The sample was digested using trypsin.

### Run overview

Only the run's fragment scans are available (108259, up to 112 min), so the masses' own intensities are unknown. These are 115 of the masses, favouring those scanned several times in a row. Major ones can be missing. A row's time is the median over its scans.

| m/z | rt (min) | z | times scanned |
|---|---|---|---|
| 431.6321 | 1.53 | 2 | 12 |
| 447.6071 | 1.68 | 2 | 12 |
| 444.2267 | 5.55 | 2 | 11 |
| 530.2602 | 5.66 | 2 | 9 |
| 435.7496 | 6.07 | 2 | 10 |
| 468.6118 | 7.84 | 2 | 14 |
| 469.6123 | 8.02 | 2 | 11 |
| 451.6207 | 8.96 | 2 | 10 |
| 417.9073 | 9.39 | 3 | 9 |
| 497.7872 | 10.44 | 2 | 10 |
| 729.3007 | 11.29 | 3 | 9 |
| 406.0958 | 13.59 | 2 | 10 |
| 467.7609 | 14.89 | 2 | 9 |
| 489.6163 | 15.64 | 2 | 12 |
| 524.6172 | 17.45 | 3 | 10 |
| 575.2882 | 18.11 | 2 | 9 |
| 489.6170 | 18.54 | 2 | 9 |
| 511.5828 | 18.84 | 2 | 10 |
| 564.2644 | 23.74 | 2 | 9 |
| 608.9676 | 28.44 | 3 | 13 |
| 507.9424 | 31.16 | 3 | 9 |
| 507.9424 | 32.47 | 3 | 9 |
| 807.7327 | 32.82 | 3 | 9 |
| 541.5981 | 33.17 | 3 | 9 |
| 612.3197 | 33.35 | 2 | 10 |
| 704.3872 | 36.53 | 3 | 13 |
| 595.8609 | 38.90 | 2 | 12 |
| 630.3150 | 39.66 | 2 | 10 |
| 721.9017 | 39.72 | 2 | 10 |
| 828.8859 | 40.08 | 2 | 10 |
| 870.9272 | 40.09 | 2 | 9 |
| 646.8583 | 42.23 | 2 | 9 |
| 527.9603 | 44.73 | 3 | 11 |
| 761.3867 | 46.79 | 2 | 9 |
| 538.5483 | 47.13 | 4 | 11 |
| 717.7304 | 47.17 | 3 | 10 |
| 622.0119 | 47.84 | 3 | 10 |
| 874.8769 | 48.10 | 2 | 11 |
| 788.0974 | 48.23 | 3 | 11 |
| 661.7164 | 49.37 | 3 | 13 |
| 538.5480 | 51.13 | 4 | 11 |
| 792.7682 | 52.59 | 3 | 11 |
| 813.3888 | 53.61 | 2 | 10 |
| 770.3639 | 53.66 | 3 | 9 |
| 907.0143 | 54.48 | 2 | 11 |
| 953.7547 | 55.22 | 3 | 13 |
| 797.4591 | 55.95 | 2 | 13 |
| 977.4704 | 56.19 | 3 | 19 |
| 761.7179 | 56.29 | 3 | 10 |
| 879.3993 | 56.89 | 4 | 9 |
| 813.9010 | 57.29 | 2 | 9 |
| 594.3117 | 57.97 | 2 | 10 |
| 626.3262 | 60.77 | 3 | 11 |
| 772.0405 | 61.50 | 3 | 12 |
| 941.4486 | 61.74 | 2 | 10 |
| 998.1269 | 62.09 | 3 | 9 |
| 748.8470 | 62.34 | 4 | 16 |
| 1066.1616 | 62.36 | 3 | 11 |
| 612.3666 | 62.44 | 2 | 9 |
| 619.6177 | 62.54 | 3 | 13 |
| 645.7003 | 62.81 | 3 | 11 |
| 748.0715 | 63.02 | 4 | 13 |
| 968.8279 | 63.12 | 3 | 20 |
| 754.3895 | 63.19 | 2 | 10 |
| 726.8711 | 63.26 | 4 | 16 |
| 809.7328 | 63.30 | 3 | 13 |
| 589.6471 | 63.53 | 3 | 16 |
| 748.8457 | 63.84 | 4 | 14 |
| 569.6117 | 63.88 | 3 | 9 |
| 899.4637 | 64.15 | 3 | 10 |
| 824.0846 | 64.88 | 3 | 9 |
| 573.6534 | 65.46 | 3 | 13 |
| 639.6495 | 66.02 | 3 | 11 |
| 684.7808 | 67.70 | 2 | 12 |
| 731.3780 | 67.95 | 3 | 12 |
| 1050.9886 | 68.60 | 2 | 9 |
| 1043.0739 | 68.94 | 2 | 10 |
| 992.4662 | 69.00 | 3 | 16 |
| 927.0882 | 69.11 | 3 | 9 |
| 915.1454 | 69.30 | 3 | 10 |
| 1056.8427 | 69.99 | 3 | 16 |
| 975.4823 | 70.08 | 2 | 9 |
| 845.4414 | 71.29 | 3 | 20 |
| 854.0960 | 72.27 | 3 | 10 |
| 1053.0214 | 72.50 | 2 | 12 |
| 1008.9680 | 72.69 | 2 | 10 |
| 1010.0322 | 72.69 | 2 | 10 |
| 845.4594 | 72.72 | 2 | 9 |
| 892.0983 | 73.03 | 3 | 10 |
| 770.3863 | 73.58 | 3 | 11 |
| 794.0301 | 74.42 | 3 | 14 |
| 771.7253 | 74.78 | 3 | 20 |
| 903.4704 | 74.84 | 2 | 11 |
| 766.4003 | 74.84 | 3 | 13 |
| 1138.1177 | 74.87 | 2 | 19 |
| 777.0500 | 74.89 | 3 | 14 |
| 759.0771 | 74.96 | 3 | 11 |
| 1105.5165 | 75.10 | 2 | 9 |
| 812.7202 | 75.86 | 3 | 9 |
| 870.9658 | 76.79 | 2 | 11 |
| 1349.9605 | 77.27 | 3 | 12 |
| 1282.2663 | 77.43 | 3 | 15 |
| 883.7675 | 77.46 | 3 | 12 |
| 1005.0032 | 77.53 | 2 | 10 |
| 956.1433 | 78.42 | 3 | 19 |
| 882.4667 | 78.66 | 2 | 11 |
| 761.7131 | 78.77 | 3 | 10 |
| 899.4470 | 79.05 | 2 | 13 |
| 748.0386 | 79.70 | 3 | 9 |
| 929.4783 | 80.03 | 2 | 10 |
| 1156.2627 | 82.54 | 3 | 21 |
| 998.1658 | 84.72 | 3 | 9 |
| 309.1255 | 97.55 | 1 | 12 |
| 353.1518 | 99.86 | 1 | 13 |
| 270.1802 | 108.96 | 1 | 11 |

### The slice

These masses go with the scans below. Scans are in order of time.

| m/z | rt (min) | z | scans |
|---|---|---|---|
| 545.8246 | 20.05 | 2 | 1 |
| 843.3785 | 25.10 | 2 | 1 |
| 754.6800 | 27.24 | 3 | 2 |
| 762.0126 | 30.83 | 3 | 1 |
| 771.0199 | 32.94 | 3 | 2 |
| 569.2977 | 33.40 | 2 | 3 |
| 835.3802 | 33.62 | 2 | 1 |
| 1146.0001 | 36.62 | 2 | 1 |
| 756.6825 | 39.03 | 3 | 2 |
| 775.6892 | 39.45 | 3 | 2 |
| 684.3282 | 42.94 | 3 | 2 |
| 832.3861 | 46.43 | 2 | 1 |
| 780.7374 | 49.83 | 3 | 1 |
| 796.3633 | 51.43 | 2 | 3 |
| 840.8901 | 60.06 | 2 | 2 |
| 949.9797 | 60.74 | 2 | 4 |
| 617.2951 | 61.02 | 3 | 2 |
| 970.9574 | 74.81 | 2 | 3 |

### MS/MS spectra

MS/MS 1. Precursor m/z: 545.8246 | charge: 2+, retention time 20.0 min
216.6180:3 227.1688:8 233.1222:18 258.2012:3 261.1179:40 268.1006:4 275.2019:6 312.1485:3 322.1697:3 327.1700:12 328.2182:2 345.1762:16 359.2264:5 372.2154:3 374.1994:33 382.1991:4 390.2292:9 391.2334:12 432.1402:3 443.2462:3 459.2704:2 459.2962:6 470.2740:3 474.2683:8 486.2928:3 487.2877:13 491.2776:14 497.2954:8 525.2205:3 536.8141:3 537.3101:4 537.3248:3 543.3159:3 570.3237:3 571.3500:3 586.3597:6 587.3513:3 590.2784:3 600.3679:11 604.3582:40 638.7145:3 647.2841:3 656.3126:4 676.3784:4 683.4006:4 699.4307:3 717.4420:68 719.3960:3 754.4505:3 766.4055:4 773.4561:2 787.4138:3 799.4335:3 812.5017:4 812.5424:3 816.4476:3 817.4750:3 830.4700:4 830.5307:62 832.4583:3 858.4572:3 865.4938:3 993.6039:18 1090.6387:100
Fragment ions: 275.2019 = y(2) +KK, 390.2292 = y(3) +D, 491.2776 = y(4) +T, 604.3582 = y(5) +I, 717.4420 = y(6) +L, 359.2264 = y(6)^2+, 830.5307 = y(7) +I, 993.6039 = y(8) +Y, 497.2954 = y(8)^2+, 261.1179 = b(2) +PY, 374.1994 = b(3) +I, 487.2877 = b(4) +L, 600.3679 = b(5) +I, 816.4476 = b(7) +TD, 372.2154 = y(3)-H2O, 586.3597 = y(5)-H2O, 699.4307 = y(6)-H2O, 812.5017 = y(7)-H2O, 683.4006 = b(6)-H2O, 233.1222 = a(2), 536.8141 = precursor-H2O^2+, 537.3101 = precursor-NH3^2+, 1090.6387 = precursor, 328.2182 = internal LIT, 345.1762 = internal TDK, 443.2462 = internal LITD
Ranked matches:
1. PYILITDKK | 99%

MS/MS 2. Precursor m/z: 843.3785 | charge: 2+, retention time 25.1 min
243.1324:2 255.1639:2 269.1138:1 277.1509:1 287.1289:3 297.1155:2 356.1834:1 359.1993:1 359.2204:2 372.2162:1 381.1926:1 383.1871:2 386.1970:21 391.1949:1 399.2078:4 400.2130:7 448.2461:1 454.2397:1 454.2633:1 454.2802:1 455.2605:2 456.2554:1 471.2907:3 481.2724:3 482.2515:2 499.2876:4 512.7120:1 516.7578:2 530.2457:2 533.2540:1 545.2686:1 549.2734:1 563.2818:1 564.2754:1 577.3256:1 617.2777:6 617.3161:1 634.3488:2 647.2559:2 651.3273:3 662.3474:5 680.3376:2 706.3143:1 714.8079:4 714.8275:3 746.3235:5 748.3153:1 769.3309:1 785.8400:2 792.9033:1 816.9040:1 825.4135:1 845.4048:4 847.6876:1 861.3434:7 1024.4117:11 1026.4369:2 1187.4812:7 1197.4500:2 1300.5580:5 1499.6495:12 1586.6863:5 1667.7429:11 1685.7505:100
Fragment ions: 399.2078 = y(3) +SHR, 617.2777 = y(5) +AM[+15.9949], 746.3235 = y(6) +E, 861.3434 = y(7) +D, 1024.4117 = y(8) +Y, 512.7120 = y(8)^2+, 1187.4812 = y(9) +Y, 1300.5580 = y(10) +I, 714.8079 = y(11)^2+ +Q, 1499.6495 = y(12) +A, 1586.6863 = y(13) +S, 386.1970 = b(4), 499.2876 = b(5) +I, 662.3474 = b(6) +Y, 825.4135 = b(7) +Y, 381.1926 = y(3)-H2O, 481.2724 = b(5)-H2O, 482.2515 = b(5)-NH3, 471.2907 = a(5), 1685.7505 = precursor
Ranked matches:
1. VSAQIYYDEAM[+15.9949]SHR | 99%

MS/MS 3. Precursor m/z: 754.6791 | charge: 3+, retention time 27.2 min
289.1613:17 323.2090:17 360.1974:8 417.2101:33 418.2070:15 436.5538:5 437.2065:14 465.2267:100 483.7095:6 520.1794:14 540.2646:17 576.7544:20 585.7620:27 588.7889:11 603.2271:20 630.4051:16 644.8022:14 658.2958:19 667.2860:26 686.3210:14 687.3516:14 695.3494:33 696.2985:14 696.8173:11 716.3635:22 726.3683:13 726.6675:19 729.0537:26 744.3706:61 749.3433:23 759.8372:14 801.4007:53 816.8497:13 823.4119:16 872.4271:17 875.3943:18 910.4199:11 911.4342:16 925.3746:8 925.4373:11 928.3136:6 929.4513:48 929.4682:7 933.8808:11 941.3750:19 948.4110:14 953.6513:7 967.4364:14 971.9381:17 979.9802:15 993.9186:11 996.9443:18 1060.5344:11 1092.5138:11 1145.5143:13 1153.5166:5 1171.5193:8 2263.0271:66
Fragment ions: 289.1613 = y(2) +NR, 360.1974 = y(3) +A, 687.3516 = y(7), 744.3706 = y(8) +G, 801.4007 = y(9) +G, 872.4271 = y(10) +A, 929.4513 = y(11) +G, 465.2267 = y(11)^2+, 1092.5138 = y(12) +Y, 971.9381 = y(19)^2+, 585.7620 = b(9)^2+, 667.2860 = b(10)^2+ +Y, 759.8372 = b(13)^2+ +GAG, 816.8497 = b(15)^2+ +GG, 576.7544 = b(9)-H2O^2+, 658.2958 = b(10)-H2O^2+
Ranked matches:
1. YRPEYISC[+57.0215]TYGAGGGNVGANR | 99%

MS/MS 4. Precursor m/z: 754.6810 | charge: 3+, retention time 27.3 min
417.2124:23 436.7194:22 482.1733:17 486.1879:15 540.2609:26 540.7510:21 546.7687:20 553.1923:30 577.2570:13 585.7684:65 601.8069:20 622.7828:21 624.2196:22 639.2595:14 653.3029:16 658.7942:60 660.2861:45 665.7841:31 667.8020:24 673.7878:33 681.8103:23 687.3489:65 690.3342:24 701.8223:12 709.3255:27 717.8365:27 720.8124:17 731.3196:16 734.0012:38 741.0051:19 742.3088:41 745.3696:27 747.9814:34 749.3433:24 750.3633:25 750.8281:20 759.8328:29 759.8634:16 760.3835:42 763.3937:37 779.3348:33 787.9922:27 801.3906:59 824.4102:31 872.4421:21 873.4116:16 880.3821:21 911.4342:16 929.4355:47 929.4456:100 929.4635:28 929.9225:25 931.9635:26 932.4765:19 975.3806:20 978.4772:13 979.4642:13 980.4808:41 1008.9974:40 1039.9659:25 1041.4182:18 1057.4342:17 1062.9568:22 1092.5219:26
Same precursor as scan 3 and at about the same time. The peaks in common include that scan's b(9)^2+, b(13)^2+, y(7), y(9), y(10), y(11) and y(12).
Fragment ions: 417.2124 = y(4), 687.3489 = y(7) +GNV, 801.3906 = y(9) +GG, 872.4421 = y(10) +A, 436.7194 = y(10)^2+, 929.4635 = y(11) +G, 1092.5219 = y(12) +Y, 546.7687 = y(12)^2+, 720.8124 = y(15)^2+ +SC[+57.0215]T, 709.3255 = b(5), 585.7684 = b(9)^2+, 731.3196 = b(12)^2+ +YGA, 759.8328 = b(13)^2+ +G, 577.2570 = b(9)-NH3^2+, 658.7942 = b(10)-NH3^2+, 750.8281 = b(13)-H2O^2+, 779.3348 = b(14)-H2O^2+
Ranked matches:
1. YRPEYISC[+57.0215]TYGAGGGNVGANR | 90%

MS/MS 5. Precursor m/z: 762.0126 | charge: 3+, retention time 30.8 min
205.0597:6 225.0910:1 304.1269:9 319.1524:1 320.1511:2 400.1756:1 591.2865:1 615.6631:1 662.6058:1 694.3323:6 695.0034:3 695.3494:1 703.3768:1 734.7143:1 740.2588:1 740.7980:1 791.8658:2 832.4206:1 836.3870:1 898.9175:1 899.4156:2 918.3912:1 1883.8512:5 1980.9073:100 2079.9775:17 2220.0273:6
Fragment ions: 703.3768 = y(6), 832.4206 = y(7) +E, 898.9175 = y(17)^2+, 1883.8512 = y(18) +S, 1980.9073 = y(19) +P, 2079.9775 = y(20) +V, 304.1269 = b(3) +GM[+15.9949]V
Ranked matches:
1. GM[+15.9949]VPSGASTGEYEAVELRDGDK | 90%

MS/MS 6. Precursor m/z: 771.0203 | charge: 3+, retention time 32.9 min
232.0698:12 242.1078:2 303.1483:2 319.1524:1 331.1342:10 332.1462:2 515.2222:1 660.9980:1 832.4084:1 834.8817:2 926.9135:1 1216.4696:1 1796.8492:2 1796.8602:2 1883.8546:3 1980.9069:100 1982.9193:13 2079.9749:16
Fragment ions: 832.4084 = y(7), 834.8817 = y(15)^2+, 1796.8492 = y(17) +GA, 1883.8546 = y(18) +S, 1980.9069 = y(19) +P, 2079.9749 = y(20) +V, 515.2222 = b(5), 303.1483 = a(3)
Ranked matches:
1. [+43.0058]-GMVPSGASTGEYEAVELRDGDK | 40%

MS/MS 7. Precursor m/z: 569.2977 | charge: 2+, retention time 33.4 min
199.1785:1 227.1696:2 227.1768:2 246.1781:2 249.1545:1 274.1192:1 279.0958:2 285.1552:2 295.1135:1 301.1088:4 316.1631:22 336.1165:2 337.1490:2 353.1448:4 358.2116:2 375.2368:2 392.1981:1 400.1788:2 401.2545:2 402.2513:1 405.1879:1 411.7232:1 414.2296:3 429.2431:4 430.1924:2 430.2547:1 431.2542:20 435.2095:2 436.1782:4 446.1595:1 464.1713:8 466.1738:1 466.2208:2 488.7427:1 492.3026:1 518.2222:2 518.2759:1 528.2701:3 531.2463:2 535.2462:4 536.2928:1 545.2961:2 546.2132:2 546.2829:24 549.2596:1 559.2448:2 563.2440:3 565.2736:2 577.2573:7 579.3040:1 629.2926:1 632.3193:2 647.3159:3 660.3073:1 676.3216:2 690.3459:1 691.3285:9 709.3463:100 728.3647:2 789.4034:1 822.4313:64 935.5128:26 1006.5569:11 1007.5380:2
Fragment ions: 246.1781 = y(2) +VK, 431.2542 = y(4) +GQ, 546.2829 = y(5) +D, 709.3463 = y(6) +Y, 822.4313 = y(7) +I, 411.7232 = y(7)^2+, 935.5128 = y(8) +I, 1006.5569 = y(9) +A, 316.1631 = b(3) +MAI, 429.2431 = b(4) +I, 414.2296 = y(4)-NH3, 528.2701 = y(5)-H2O, 691.3285 = y(6)-H2O, 401.2545 = a(4), 279.0958 = internal YD, 285.1552 = internal GQV, 336.1165 = internal YDG, 400.1788 = internal DGQV, 464.1713 = internal YDGQ
Ranked matches:
1. MAIIYDGQVK | 50%
2. MAILYDGQVK | 50%

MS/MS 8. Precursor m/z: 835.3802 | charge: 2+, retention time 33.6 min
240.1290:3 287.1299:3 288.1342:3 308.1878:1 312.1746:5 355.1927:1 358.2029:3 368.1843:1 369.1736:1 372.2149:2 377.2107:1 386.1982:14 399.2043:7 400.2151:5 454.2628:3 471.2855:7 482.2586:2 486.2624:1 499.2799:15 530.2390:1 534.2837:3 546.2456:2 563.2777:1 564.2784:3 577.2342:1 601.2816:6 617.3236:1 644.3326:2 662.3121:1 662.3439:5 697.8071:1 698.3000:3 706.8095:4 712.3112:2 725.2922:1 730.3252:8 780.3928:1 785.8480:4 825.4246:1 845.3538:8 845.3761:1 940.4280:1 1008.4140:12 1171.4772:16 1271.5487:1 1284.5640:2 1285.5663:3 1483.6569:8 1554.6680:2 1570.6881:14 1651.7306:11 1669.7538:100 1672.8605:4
Relative to scan 2, the neutral mass is about 16.00 Da lighter. The peaks in common include that scan's b(4), b(5), b(6), b(7) and y(3). Moved by the same mass: scan 2's y(5) to 601.2816, y(6) to 730.3252, y(7) to 845.3538, y(8) to 1008.4140, y(9) to 1171.4772.
Fragment ions: 312.1746 = y(2) +HR, 399.2043 = y(3) +S, 530.2390 = y(4) +M, 601.2816 = y(5) +A, 730.3252 = y(6) +E, 845.3538 = y(7) +D, 1008.4140 = y(8) +Y, 1171.4772 = y(9) +Y, 1284.5640 = y(10) +I, 706.8095 = y(11)^2+ +Q, 1483.6569 = y(12) +A, 1570.6881 = y(13) +S, 785.8480 = y(13)^2+, 386.1982 = b(4), 499.2799 = b(5) +I, 662.3439 = b(6) +Y, 825.4246 = b(7) +Y, 940.4280 = b(8) +D, 1271.5487 = b(11) +EAM, 712.3112 = y(6)-H2O, 577.2342 = y(9)-H2O^2+, 697.8071 = y(11)-H2O^2+, 698.3000 = y(11)-NH3^2+, 240.1290 = b(3)-H2O, 368.1843 = b(4)-H2O, 369.1736 = b(4)-NH3, 482.2586 = b(5)-NH3, 644.3326 = b(6)-H2O, 358.2029 = a(4), 471.2855 = a(5), 1669.7538 = precursor, 287.1299 = internal SAQ, 400.2151 = internal SAQI
Ranked matches:
1. VSAQIYYDEAMSHR | 99%

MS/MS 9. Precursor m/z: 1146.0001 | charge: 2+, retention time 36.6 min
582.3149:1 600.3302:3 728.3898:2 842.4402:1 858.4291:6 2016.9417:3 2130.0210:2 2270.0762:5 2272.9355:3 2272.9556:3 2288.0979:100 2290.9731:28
Fragment ions: no ion series assigned
Ranked matches: no confident match

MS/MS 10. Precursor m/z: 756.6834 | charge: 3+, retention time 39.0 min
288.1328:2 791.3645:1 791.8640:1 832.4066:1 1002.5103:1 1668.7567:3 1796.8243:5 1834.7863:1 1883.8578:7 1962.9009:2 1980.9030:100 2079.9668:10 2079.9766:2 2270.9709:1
Relative to scan 5, the neutral mass is about 15.99 Da lighter. Recurring here: scan 5's y(7), y(18), y(19) and y(20). Moved by the same mass: scan 5's b(3) to 288.1328.
Fragment ions: 832.4066 = y(7), 1002.5103 = y(9) +AV, 791.3645 = y(14)^2+, 1668.7567 = y(15) +S, 1796.8243 = y(17) +GA, 1883.8578 = y(18) +S, 1980.9030 = y(19) +P, 2079.9766 = y(20) +V, 288.1328 = b(3) +GMV, 1962.9009 = y(19)-H2O, 791.8640 = y(14)^2+ isotope
Ranked matches:
1. GMVPSGASTGEYEAVELRDGDK | 90%

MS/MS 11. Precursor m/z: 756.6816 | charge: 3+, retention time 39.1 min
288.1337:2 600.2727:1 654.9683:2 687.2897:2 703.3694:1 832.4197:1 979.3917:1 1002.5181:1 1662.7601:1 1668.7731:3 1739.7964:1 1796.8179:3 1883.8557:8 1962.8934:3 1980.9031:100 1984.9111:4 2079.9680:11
Same precursor as scan 10 and at about the same time. The peaks in common include scan 10's b(3), y(7), y(9), y(15), y(17), y(18), y(19) and y(20).
Fragment ions: 703.3694 = y(6), 832.4197 = y(7) +E, 1002.5181 = y(9) +AV, 1668.7731 = y(15), 1739.7964 = y(16) +A, 1796.8179 = y(17) +G, 1883.8557 = y(18) +S, 1980.9031 = y(19) +P, 2079.9680 = y(20) +V, 288.1337 = b(3) +GMV, 600.2727 = b(7), 1962.8934 = y(19)-H2O
Ranked matches:
1. GMVPSGASTGEYEAVELRDGDK | 90%

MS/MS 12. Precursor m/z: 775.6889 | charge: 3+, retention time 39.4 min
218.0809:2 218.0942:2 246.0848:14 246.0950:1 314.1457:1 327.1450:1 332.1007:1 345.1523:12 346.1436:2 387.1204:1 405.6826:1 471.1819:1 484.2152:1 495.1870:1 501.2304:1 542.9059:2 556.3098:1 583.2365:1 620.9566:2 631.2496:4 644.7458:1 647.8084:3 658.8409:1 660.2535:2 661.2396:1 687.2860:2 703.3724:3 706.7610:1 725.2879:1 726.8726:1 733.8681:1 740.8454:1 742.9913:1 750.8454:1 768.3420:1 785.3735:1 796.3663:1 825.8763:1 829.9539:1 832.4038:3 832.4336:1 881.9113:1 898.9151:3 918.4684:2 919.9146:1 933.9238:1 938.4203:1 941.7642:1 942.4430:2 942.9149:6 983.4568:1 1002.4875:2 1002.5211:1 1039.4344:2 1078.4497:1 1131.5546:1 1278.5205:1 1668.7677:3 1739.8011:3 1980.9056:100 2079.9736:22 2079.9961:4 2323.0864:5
Against scan 10, this peptide measures about 57.02 Da heavier. Recurring here: scan 10's y(7), y(9), y(15), y(19) and y(20). Moved by the same mass: that scan's b(3) to 345.1523.
Fragment ions: 703.3724 = y(6), 832.4038 = y(7) +E, 1002.5211 = y(9) +AV, 1131.5546 = y(10) +E, 647.8084 = y(11)^2+ +Y, 740.8454 = y(13)^2+ +GE, 1668.7677 = y(15) +ST, 1739.8011 = y(16) +A, 898.9151 = y(17)^2+ +G, 942.4430 = y(18)^2+ +S, 1980.9056 = y(19) +P, 2079.9736 = y(20) +V, 246.0950 = b(2) +[+57.0215]-GM, 345.1523 = b(3) +V, 825.8763 = y(15)-H2O^2+, 933.9238 = y(18)-NH3^2+, 327.1450 = b(3)-H2O, 218.0942 = a(2), 501.2304 = internal PSGAST
Ranked matches:
1. [+57.0215]-GMVPSGASTGEYEAVELRDGDK | 70%

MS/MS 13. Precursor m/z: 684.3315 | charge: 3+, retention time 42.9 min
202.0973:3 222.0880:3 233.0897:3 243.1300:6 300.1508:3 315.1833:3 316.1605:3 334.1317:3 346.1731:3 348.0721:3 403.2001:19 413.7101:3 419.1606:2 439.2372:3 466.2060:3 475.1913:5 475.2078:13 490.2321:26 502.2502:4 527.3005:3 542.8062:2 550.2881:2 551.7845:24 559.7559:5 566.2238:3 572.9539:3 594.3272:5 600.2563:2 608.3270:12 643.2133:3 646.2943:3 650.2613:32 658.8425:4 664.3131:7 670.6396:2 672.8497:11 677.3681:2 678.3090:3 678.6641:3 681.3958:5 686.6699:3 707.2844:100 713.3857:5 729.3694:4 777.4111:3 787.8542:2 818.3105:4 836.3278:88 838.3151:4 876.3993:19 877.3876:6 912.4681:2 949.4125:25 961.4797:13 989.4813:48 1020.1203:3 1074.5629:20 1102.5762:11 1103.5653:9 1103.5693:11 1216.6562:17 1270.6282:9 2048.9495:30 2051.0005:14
Fragment ions: 403.2001 = y(5), 490.2321 = y(6) +S, 650.2613 = y(7) +C[+57.0215], 707.2844 = y(8) +G, 836.3278 = y(9) +E, 949.4125 = y(10) +I, 475.2078 = y(10)^2+, 664.3131 = b(5), 876.3993 = b(7) +PD, 989.4813 = b(8) +L, 1102.5762 = b(9) +L, 551.7845 = b(9)^2+, 608.3270 = b(10)^2+ +I, 672.8497 = b(11)^2+ +E, 818.3105 = y(9)-H2O, 466.2060 = y(10)-H2O^2+, 961.4797 = a(8), 1074.5629 = a(9), 243.1300 = internal IE, 300.1508 = internal IEG
Ranked matches:
1. MVNRYPDLLIEGC[+57.0215]SGGGGR | 99%

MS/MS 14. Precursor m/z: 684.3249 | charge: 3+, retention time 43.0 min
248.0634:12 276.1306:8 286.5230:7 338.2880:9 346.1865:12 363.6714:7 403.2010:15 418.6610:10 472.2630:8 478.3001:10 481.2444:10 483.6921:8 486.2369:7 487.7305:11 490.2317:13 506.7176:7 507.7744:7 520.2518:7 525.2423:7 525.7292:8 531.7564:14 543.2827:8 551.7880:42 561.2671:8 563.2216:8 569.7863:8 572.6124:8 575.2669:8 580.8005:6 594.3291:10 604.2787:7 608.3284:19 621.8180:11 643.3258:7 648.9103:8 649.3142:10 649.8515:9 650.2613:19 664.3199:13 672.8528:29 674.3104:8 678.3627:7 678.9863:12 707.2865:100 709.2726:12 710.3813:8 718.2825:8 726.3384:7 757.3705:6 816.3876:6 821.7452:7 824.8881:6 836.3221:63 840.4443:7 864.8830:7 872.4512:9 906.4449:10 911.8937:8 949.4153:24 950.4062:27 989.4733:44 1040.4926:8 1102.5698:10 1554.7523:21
The same precursor as scan 13 and at about the same time. Recurring here: scan 13's b(10)^2+, b(11)^2+, y(5), y(6), y(7), y(8), y(9) and y(10).
Fragment ions: 346.1865 = y(4), 403.2010 = y(5) +G, 490.2317 = y(6) +S, 650.2613 = y(7) +C[+57.0215], 707.2865 = y(8) +G, 836.3221 = y(9) +E, 949.4153 = y(10) +I, 531.7564 = y(11)^2+ +L, 664.3199 = b(5), 989.4733 = b(8) +PDL, 1102.5698 = b(9) +L, 551.7880 = b(9)^2+, 608.3284 = b(10)^2+ +I, 672.8528 = b(11)^2+ +E, 824.8881 = b(14)^2+ +GC[+57.0215]S, 486.2369 = b(8)-H2O^2+, 543.2827 = b(9)-NH3^2+, 816.3876 = b(14)-NH3^2+
Ranked matches:
1. MVNRYPDLLIEGC[+57.0215]SGGGGR | 99%

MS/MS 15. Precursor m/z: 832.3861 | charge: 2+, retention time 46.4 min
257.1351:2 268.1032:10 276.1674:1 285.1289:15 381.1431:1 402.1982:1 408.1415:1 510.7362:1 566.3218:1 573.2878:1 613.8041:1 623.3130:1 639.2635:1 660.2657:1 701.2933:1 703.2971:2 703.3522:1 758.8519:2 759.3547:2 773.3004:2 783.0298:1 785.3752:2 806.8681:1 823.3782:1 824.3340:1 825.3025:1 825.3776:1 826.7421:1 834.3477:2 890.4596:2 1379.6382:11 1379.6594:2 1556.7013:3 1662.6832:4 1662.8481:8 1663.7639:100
Fragment ions: 890.4596 = y(8), 1379.6382 = y(12), 758.8519 = y(13)^2+ +H, 285.1289 = b(2) +FH, 660.2657 = b(5) +PDY, 257.1351 = a(2), 823.3782 = precursor-H2O^2+, 1663.7639 = precursor, 759.3547 = y(13)^2+ isotope
Ranked matches:
1. FHPDYNPDAFAEIK | 80%

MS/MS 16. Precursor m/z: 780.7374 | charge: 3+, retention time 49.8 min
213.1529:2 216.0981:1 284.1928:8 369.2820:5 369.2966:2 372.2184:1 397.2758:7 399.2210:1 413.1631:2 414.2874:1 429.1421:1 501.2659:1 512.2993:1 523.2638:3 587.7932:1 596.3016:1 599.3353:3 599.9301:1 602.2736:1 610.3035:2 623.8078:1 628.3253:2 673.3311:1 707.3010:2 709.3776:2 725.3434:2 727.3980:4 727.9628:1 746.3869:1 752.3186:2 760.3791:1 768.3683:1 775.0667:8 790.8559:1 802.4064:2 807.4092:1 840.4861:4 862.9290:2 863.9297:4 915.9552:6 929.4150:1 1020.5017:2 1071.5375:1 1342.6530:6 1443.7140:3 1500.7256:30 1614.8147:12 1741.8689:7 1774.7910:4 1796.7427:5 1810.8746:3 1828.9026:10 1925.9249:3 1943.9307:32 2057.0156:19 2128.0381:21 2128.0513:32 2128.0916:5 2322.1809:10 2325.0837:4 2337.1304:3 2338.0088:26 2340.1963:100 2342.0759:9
Fragment ions: 372.2184 = y(4), 501.2659 = y(5) +E, 802.4064 = y(8) +PFG, 523.2638 = y(10)^2+ +DK, 587.7932 = y(11)^2+ +E, 1342.6530 = y(13) +PA, 1443.7140 = y(14) +T, 1500.7256 = y(15) +G, 807.4092 = y(16)^2+ +L, 1741.8689 = y(17) +Q, 1828.9026 = y(18) +S, 1943.9307 = y(19) +D, 2057.0156 = y(20) +I, 2128.0513 = y(21) +A, 284.1928 = b(3) +LVA, 397.2758 = b(4) +I, 512.2993 = b(5) +D, 599.3353 = b(6) +S, 727.3980 = b(7) +Q, 840.4861 = b(8) +L, 862.9290 = y(17)-NH3^2+, 1810.8746 = y(18)-H2O, 1925.9249 = y(19)-H2O, 1020.5017 = y(20)-NH3^2+, 709.3776 = b(7)-H2O, 369.2820 = a(4), 775.0667 = precursor-NH3^3+, 2340.1963 = precursor, 216.0981 = internal SQ, 399.2210 = internal VAID, 413.1631 = internal PAED
Ranked matches:
1. LVAIDSQLGTPAEDKPFGEGPAK | 99%

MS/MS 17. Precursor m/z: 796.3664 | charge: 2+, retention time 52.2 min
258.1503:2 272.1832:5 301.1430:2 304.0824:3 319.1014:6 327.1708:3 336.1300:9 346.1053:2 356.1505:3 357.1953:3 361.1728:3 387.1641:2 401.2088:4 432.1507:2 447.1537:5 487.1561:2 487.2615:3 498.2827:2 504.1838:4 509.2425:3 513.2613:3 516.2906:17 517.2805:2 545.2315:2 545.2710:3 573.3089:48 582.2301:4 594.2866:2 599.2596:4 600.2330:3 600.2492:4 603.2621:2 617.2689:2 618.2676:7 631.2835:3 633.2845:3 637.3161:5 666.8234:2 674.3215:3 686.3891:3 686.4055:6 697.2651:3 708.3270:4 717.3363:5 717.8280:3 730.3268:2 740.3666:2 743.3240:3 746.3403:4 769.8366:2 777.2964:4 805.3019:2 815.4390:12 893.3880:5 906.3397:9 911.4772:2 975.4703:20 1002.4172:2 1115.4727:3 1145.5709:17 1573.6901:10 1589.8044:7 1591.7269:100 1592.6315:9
Fragment ions: 516.2906 = y(4), 573.3089 = y(5) +G, 686.4055 = y(6) +L, 815.4390 = y(7) +E, 975.4703 = y(8) +C[+57.0215], 1145.5709 = y(10) +GL, 637.3161 = y(11)^2+ +Q, 717.3363 = y(12)^2+ +C[+57.0215], 319.1014 = b(3) +TGC[+57.0215], 447.1537 = b(4) +Q, 504.1838 = b(5) +G, 617.2689 = b(6) +L, 777.2964 = b(7) +C[+57.0215], 906.3397 = b(8) +E, 498.2827 = y(4)-H2O, 708.3270 = y(12)-H2O^2+, 487.1561 = b(5)-NH3, 599.2596 = b(6)-H2O, 600.2492 = b(6)-NH3, 1591.7269 = precursor
Ranked matches:
1. TGC[+57.0215]QGLC[+57.0215]ELGPLMR | 99%

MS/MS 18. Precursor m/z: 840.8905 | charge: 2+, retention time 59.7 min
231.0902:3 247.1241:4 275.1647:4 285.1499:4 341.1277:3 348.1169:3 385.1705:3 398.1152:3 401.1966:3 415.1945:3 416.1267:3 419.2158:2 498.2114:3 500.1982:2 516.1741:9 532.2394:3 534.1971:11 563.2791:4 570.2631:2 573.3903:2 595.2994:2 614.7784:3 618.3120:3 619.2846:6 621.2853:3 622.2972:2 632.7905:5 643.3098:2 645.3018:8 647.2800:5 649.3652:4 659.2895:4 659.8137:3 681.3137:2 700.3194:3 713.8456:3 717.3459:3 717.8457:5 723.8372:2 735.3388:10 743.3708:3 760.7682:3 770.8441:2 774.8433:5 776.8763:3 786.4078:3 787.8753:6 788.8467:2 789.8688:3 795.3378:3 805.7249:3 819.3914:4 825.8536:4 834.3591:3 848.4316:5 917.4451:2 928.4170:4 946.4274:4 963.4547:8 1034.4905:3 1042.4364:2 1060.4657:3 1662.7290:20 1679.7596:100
Fragment ions: 275.1647 = y(2) +QK, 735.3388 = y(6), 848.4316 = y(7) +L, 963.4547 = y(8) +D, 1034.4905 = y(9) +A, 534.1971 = b(4), 647.2800 = b(5) +L, 946.4274 = b(8) +ADL, 1060.4657 = b(9) +N, 928.4170 = b(8)-H2O, 619.2846 = a(5)
Ranked matches:
1. WMDTLADLNVC[+57.0215]SQK | 90%

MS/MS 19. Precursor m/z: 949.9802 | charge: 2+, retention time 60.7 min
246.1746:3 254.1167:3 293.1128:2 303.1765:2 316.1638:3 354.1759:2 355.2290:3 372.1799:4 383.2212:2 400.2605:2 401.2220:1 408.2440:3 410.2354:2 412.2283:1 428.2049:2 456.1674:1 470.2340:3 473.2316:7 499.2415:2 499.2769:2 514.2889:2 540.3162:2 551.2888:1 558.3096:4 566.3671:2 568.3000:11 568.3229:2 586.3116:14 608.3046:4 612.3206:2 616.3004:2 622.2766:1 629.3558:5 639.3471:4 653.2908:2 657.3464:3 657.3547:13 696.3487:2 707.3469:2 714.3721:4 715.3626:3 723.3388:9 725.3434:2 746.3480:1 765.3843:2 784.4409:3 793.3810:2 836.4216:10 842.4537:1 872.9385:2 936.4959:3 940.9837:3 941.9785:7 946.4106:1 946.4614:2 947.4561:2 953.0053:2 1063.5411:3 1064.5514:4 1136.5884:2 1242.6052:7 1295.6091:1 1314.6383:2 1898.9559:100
Fragment ions: 303.1765 = y(2) +QR, 551.2888 = y(4) +TF, 608.3046 = y(5) +G, 723.3388 = y(6) +D, 836.4216 = y(7) +L, 1242.6052 = y(11), 372.1799 = b(5), 473.2316 = b(6) +T, 586.3116 = b(7) +I, 657.3547 = b(8) +A, 714.3721 = b(9) +G, 1063.5411 = b(12) +SYV, 1295.6091 = y(12)-H2O, 354.1759 = b(5)-H2O, 568.3000 = b(7)-H2O, 639.3471 = b(8)-H2O, 946.4614 = b(11)-H2O, 629.3558 = a(8), 940.9837 = precursor-H2O^2+, 1898.9559 = precursor, 1064.5514 = b(12) isotope
Ranked matches:
1. ASGVGTIAGSYVLDGTFQR | 99%

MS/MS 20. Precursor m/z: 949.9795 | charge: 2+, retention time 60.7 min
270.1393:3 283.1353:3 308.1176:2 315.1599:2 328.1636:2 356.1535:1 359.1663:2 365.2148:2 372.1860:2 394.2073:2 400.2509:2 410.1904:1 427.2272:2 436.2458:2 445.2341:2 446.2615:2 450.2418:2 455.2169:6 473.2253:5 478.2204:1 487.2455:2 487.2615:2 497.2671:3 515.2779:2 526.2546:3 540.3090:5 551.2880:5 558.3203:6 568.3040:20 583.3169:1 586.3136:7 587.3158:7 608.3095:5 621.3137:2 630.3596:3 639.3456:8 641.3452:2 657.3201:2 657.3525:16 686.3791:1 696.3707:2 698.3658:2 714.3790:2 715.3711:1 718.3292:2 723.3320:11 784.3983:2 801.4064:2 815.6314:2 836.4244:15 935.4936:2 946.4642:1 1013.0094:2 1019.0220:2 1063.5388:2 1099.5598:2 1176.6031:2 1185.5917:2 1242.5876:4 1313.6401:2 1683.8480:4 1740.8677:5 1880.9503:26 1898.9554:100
Same precursor as scan 19 and at about the same time. Shared peaks include that scan's b(8), b(9), b(12), y(4), y(5), y(6), y(7) and y(11).
Fragment ions: 450.2418 = y(3) +FQR, 551.2880 = y(4) +T, 608.3095 = y(5) +G, 723.3320 = y(6) +D, 836.4244 = y(7) +L, 935.4936 = y(8) +V, 1185.5917 = y(10) +SY, 1242.5876 = y(11) +G, 1313.6401 = y(12) +A, 657.3201 = y(12)^2+, 1683.8480 = y(16), 1740.8677 = y(17) +G, 315.1599 = b(4), 372.1860 = b(5) +G, 473.2253 = b(6) +T, 586.3136 = b(7) +I, 657.3525 = b(8) +A, 714.3790 = b(9) +G, 801.4064 = b(10) +S, 1063.5388 = b(12) +YV, 1176.6031 = b(13) +L, 784.3983 = y(15)-NH3^2+, 455.2169 = b(6)-H2O, 568.3040 = b(7)-H2O, 639.3456 = b(8)-H2O, 696.3707 = b(9)-H2O, 946.4642 = b(11)-H2O, 445.2341 = a(6), 558.3203 = a(7), 686.3791 = a(9), 1898.9554 = precursor
Ranked matches:
1. ASGVGTIAGSYVLDGTFQR | 99%

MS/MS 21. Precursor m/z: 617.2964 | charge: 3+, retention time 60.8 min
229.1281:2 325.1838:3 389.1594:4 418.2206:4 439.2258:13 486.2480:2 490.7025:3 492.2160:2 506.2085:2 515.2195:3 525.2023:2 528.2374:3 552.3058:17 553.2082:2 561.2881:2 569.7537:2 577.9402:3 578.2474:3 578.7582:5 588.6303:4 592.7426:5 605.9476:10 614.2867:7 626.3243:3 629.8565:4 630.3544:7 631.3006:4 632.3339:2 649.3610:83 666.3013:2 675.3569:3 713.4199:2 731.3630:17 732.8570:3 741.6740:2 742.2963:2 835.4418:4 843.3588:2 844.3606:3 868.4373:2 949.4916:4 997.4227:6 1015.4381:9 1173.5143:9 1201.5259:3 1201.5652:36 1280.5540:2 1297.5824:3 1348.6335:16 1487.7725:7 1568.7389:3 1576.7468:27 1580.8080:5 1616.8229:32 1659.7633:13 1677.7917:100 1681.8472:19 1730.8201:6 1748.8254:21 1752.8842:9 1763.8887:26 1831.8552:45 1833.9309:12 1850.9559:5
Fragment ions: 439.2258 = y(3) +YTR, 552.3058 = y(4) +I, 649.3610 = y(5) +P, 325.1838 = y(5)^2+, 835.4418 = y(6) +W, 418.2206 = y(6)^2+, 949.4916 = y(7) +N, 1201.5652 = y(9) +HD, 1348.6335 = y(10) +F, 731.3630 = y(11)^2+ +L, 1576.7468 = y(12) +D, 1677.7917 = y(13) +T, 1748.8254 = y(14) +A, 389.1594 = b(4), 1015.4381 = b(9), 1201.5259 = b(10) +W, 632.3339 = y(5)-NH3, 666.3013 = y(10)-NH3^2+, 1659.7633 = y(13)-H2O, 1730.8201 = y(14)-H2O, 631.3006 = b(6)-H2O, 997.4227 = b(9)-H2O, 592.7426 = b(10)-NH3^2+, 1280.5540 = b(11)-H2O, 553.2082 = internal HDNW
Ranked matches:
1. TATDLFHDNWPIYTR | 99%

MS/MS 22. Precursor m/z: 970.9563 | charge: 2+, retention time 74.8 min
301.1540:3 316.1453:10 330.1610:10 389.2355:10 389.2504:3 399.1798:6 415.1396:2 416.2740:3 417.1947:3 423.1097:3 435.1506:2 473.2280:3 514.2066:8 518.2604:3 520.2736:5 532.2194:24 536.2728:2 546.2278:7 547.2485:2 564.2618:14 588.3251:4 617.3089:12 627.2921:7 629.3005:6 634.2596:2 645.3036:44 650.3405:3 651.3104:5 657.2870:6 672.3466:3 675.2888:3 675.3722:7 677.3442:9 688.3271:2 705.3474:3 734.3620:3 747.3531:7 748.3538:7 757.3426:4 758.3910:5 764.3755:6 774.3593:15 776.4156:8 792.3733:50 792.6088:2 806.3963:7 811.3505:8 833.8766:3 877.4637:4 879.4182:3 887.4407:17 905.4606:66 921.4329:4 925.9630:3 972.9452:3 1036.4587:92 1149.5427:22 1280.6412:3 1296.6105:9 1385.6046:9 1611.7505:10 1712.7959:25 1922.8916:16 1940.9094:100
Fragment ions: 389.2355 = y(3) +LEK, 520.2736 = y(4) +M, 651.3104 = y(5) +M, 811.3505 = y(6) +C[+57.0215], 1036.4587 = y(8) +PQ, 1149.5427 = y(9) +L, 1296.6105 = y(10) +F, 705.3474 = y(11)^2+ +L, 1611.7505 = y(13) +SD, 806.3963 = y(13)^2+, 1712.7959 = y(14) +T, 921.4329 = y(15)^2+ +E, 330.1610 = b(3) +VET, 417.1947 = b(4) +S, 532.2194 = b(5) +D, 645.3036 = b(6) +L, 792.3733 = b(7) +F, 905.4606 = b(8) +L, 399.1798 = b(4)-H2O, 514.2066 = b(5)-H2O, 627.2921 = b(6)-H2O, 774.3593 = b(7)-H2O, 887.4407 = b(8)-H2O, 617.3089 = a(6), 764.3755 = a(7), 877.4637 = a(8), 1940.9094 = precursor
Ranked matches:
1. VETSDLFLPQC[+57.0215]MMLEK | 99%

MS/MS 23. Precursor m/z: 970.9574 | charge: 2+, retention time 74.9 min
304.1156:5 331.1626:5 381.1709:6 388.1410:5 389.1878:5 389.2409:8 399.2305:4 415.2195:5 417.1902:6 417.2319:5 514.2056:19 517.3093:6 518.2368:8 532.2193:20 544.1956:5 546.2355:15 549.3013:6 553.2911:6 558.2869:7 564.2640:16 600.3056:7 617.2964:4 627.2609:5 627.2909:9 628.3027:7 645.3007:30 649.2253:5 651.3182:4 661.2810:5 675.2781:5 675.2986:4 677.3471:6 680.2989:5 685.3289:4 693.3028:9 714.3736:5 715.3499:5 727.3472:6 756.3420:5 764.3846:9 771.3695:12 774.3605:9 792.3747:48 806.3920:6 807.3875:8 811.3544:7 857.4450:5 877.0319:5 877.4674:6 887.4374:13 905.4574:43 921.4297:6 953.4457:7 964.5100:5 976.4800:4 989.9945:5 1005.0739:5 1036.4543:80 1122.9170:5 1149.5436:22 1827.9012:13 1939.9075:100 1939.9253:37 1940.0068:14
Same precursor as scan 22 and at about the same time. Recurring here: that scan's b(8), y(3), y(5), y(6), y(8), y(9), y(13)^2+ and y(15)^2+.
Fragment ions: 389.2409 = y(3) +LEK, 651.3182 = y(5) +MM, 811.3544 = y(6) +C[+57.0215], 1036.4543 = y(8) +PQ, 1149.5436 = y(9) +L, 806.3920 = y(13)^2+, 921.4297 = y(15)^2+ +ET, 417.1902 = b(4), 532.2193 = b(5) +D, 645.3007 = b(6) +L, 792.3747 = b(7) +F, 905.4574 = b(8) +L, 514.2056 = b(5)-H2O, 627.2909 = b(6)-H2O, 774.3605 = b(7)-H2O, 887.4374 = b(8)-H2O, 764.3846 = a(7), 877.4674 = a(8), 304.1156 = internal TSD
Ranked matches:
1. VETSDLFLPQC[+57.0215]MMLEK | 99%

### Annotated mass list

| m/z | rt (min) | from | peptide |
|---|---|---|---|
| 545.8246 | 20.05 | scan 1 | PYILITDKK |
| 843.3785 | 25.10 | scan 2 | VSAQIYYDEAM[+15.9949]SHR |
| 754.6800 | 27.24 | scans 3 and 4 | YRPEYISC[+57.0215]TYGAGGGNVGANR |
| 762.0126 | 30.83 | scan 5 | GM[+15.9949]VPSGASTGEYEAVELRDGDK |
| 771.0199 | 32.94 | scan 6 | [+43.0058]-GMVPSGASTGEYEAVELRDGDK (only a guess) |
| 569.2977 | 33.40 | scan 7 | MAIIYDGQVK (I or L uncertain) |
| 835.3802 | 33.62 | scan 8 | VSAQIYYDEAMSHR |
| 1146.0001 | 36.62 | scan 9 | unlabelled |
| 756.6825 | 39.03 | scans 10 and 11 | GMVPSGASTGEYEAVELRDGDK |
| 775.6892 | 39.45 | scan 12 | [+57.0215]-GMVPSGASTGEYEAVELRDGDK (uncertain) |
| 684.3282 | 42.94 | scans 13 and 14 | MVNRYPDLLIEGC[+57.0215]SGGGGR |
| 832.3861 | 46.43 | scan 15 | FHPDYNPDAFAEIK (uncertain) |
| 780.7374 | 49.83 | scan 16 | LVAIDSQLGTPAEDKPFGEGPAK |
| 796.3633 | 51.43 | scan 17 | TGC[+57.0215]QGLC[+57.0215]ELGPLMR |
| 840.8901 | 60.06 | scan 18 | WMDTLADLNVC[+57.0215]SQK |
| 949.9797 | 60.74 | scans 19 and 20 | ASGVGTIAGSYVLDGTFQR |
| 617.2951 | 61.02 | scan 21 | TATDLFHDNWPIYTR |
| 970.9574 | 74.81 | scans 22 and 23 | VETSDLFLPQC[+57.0215]MMLEK |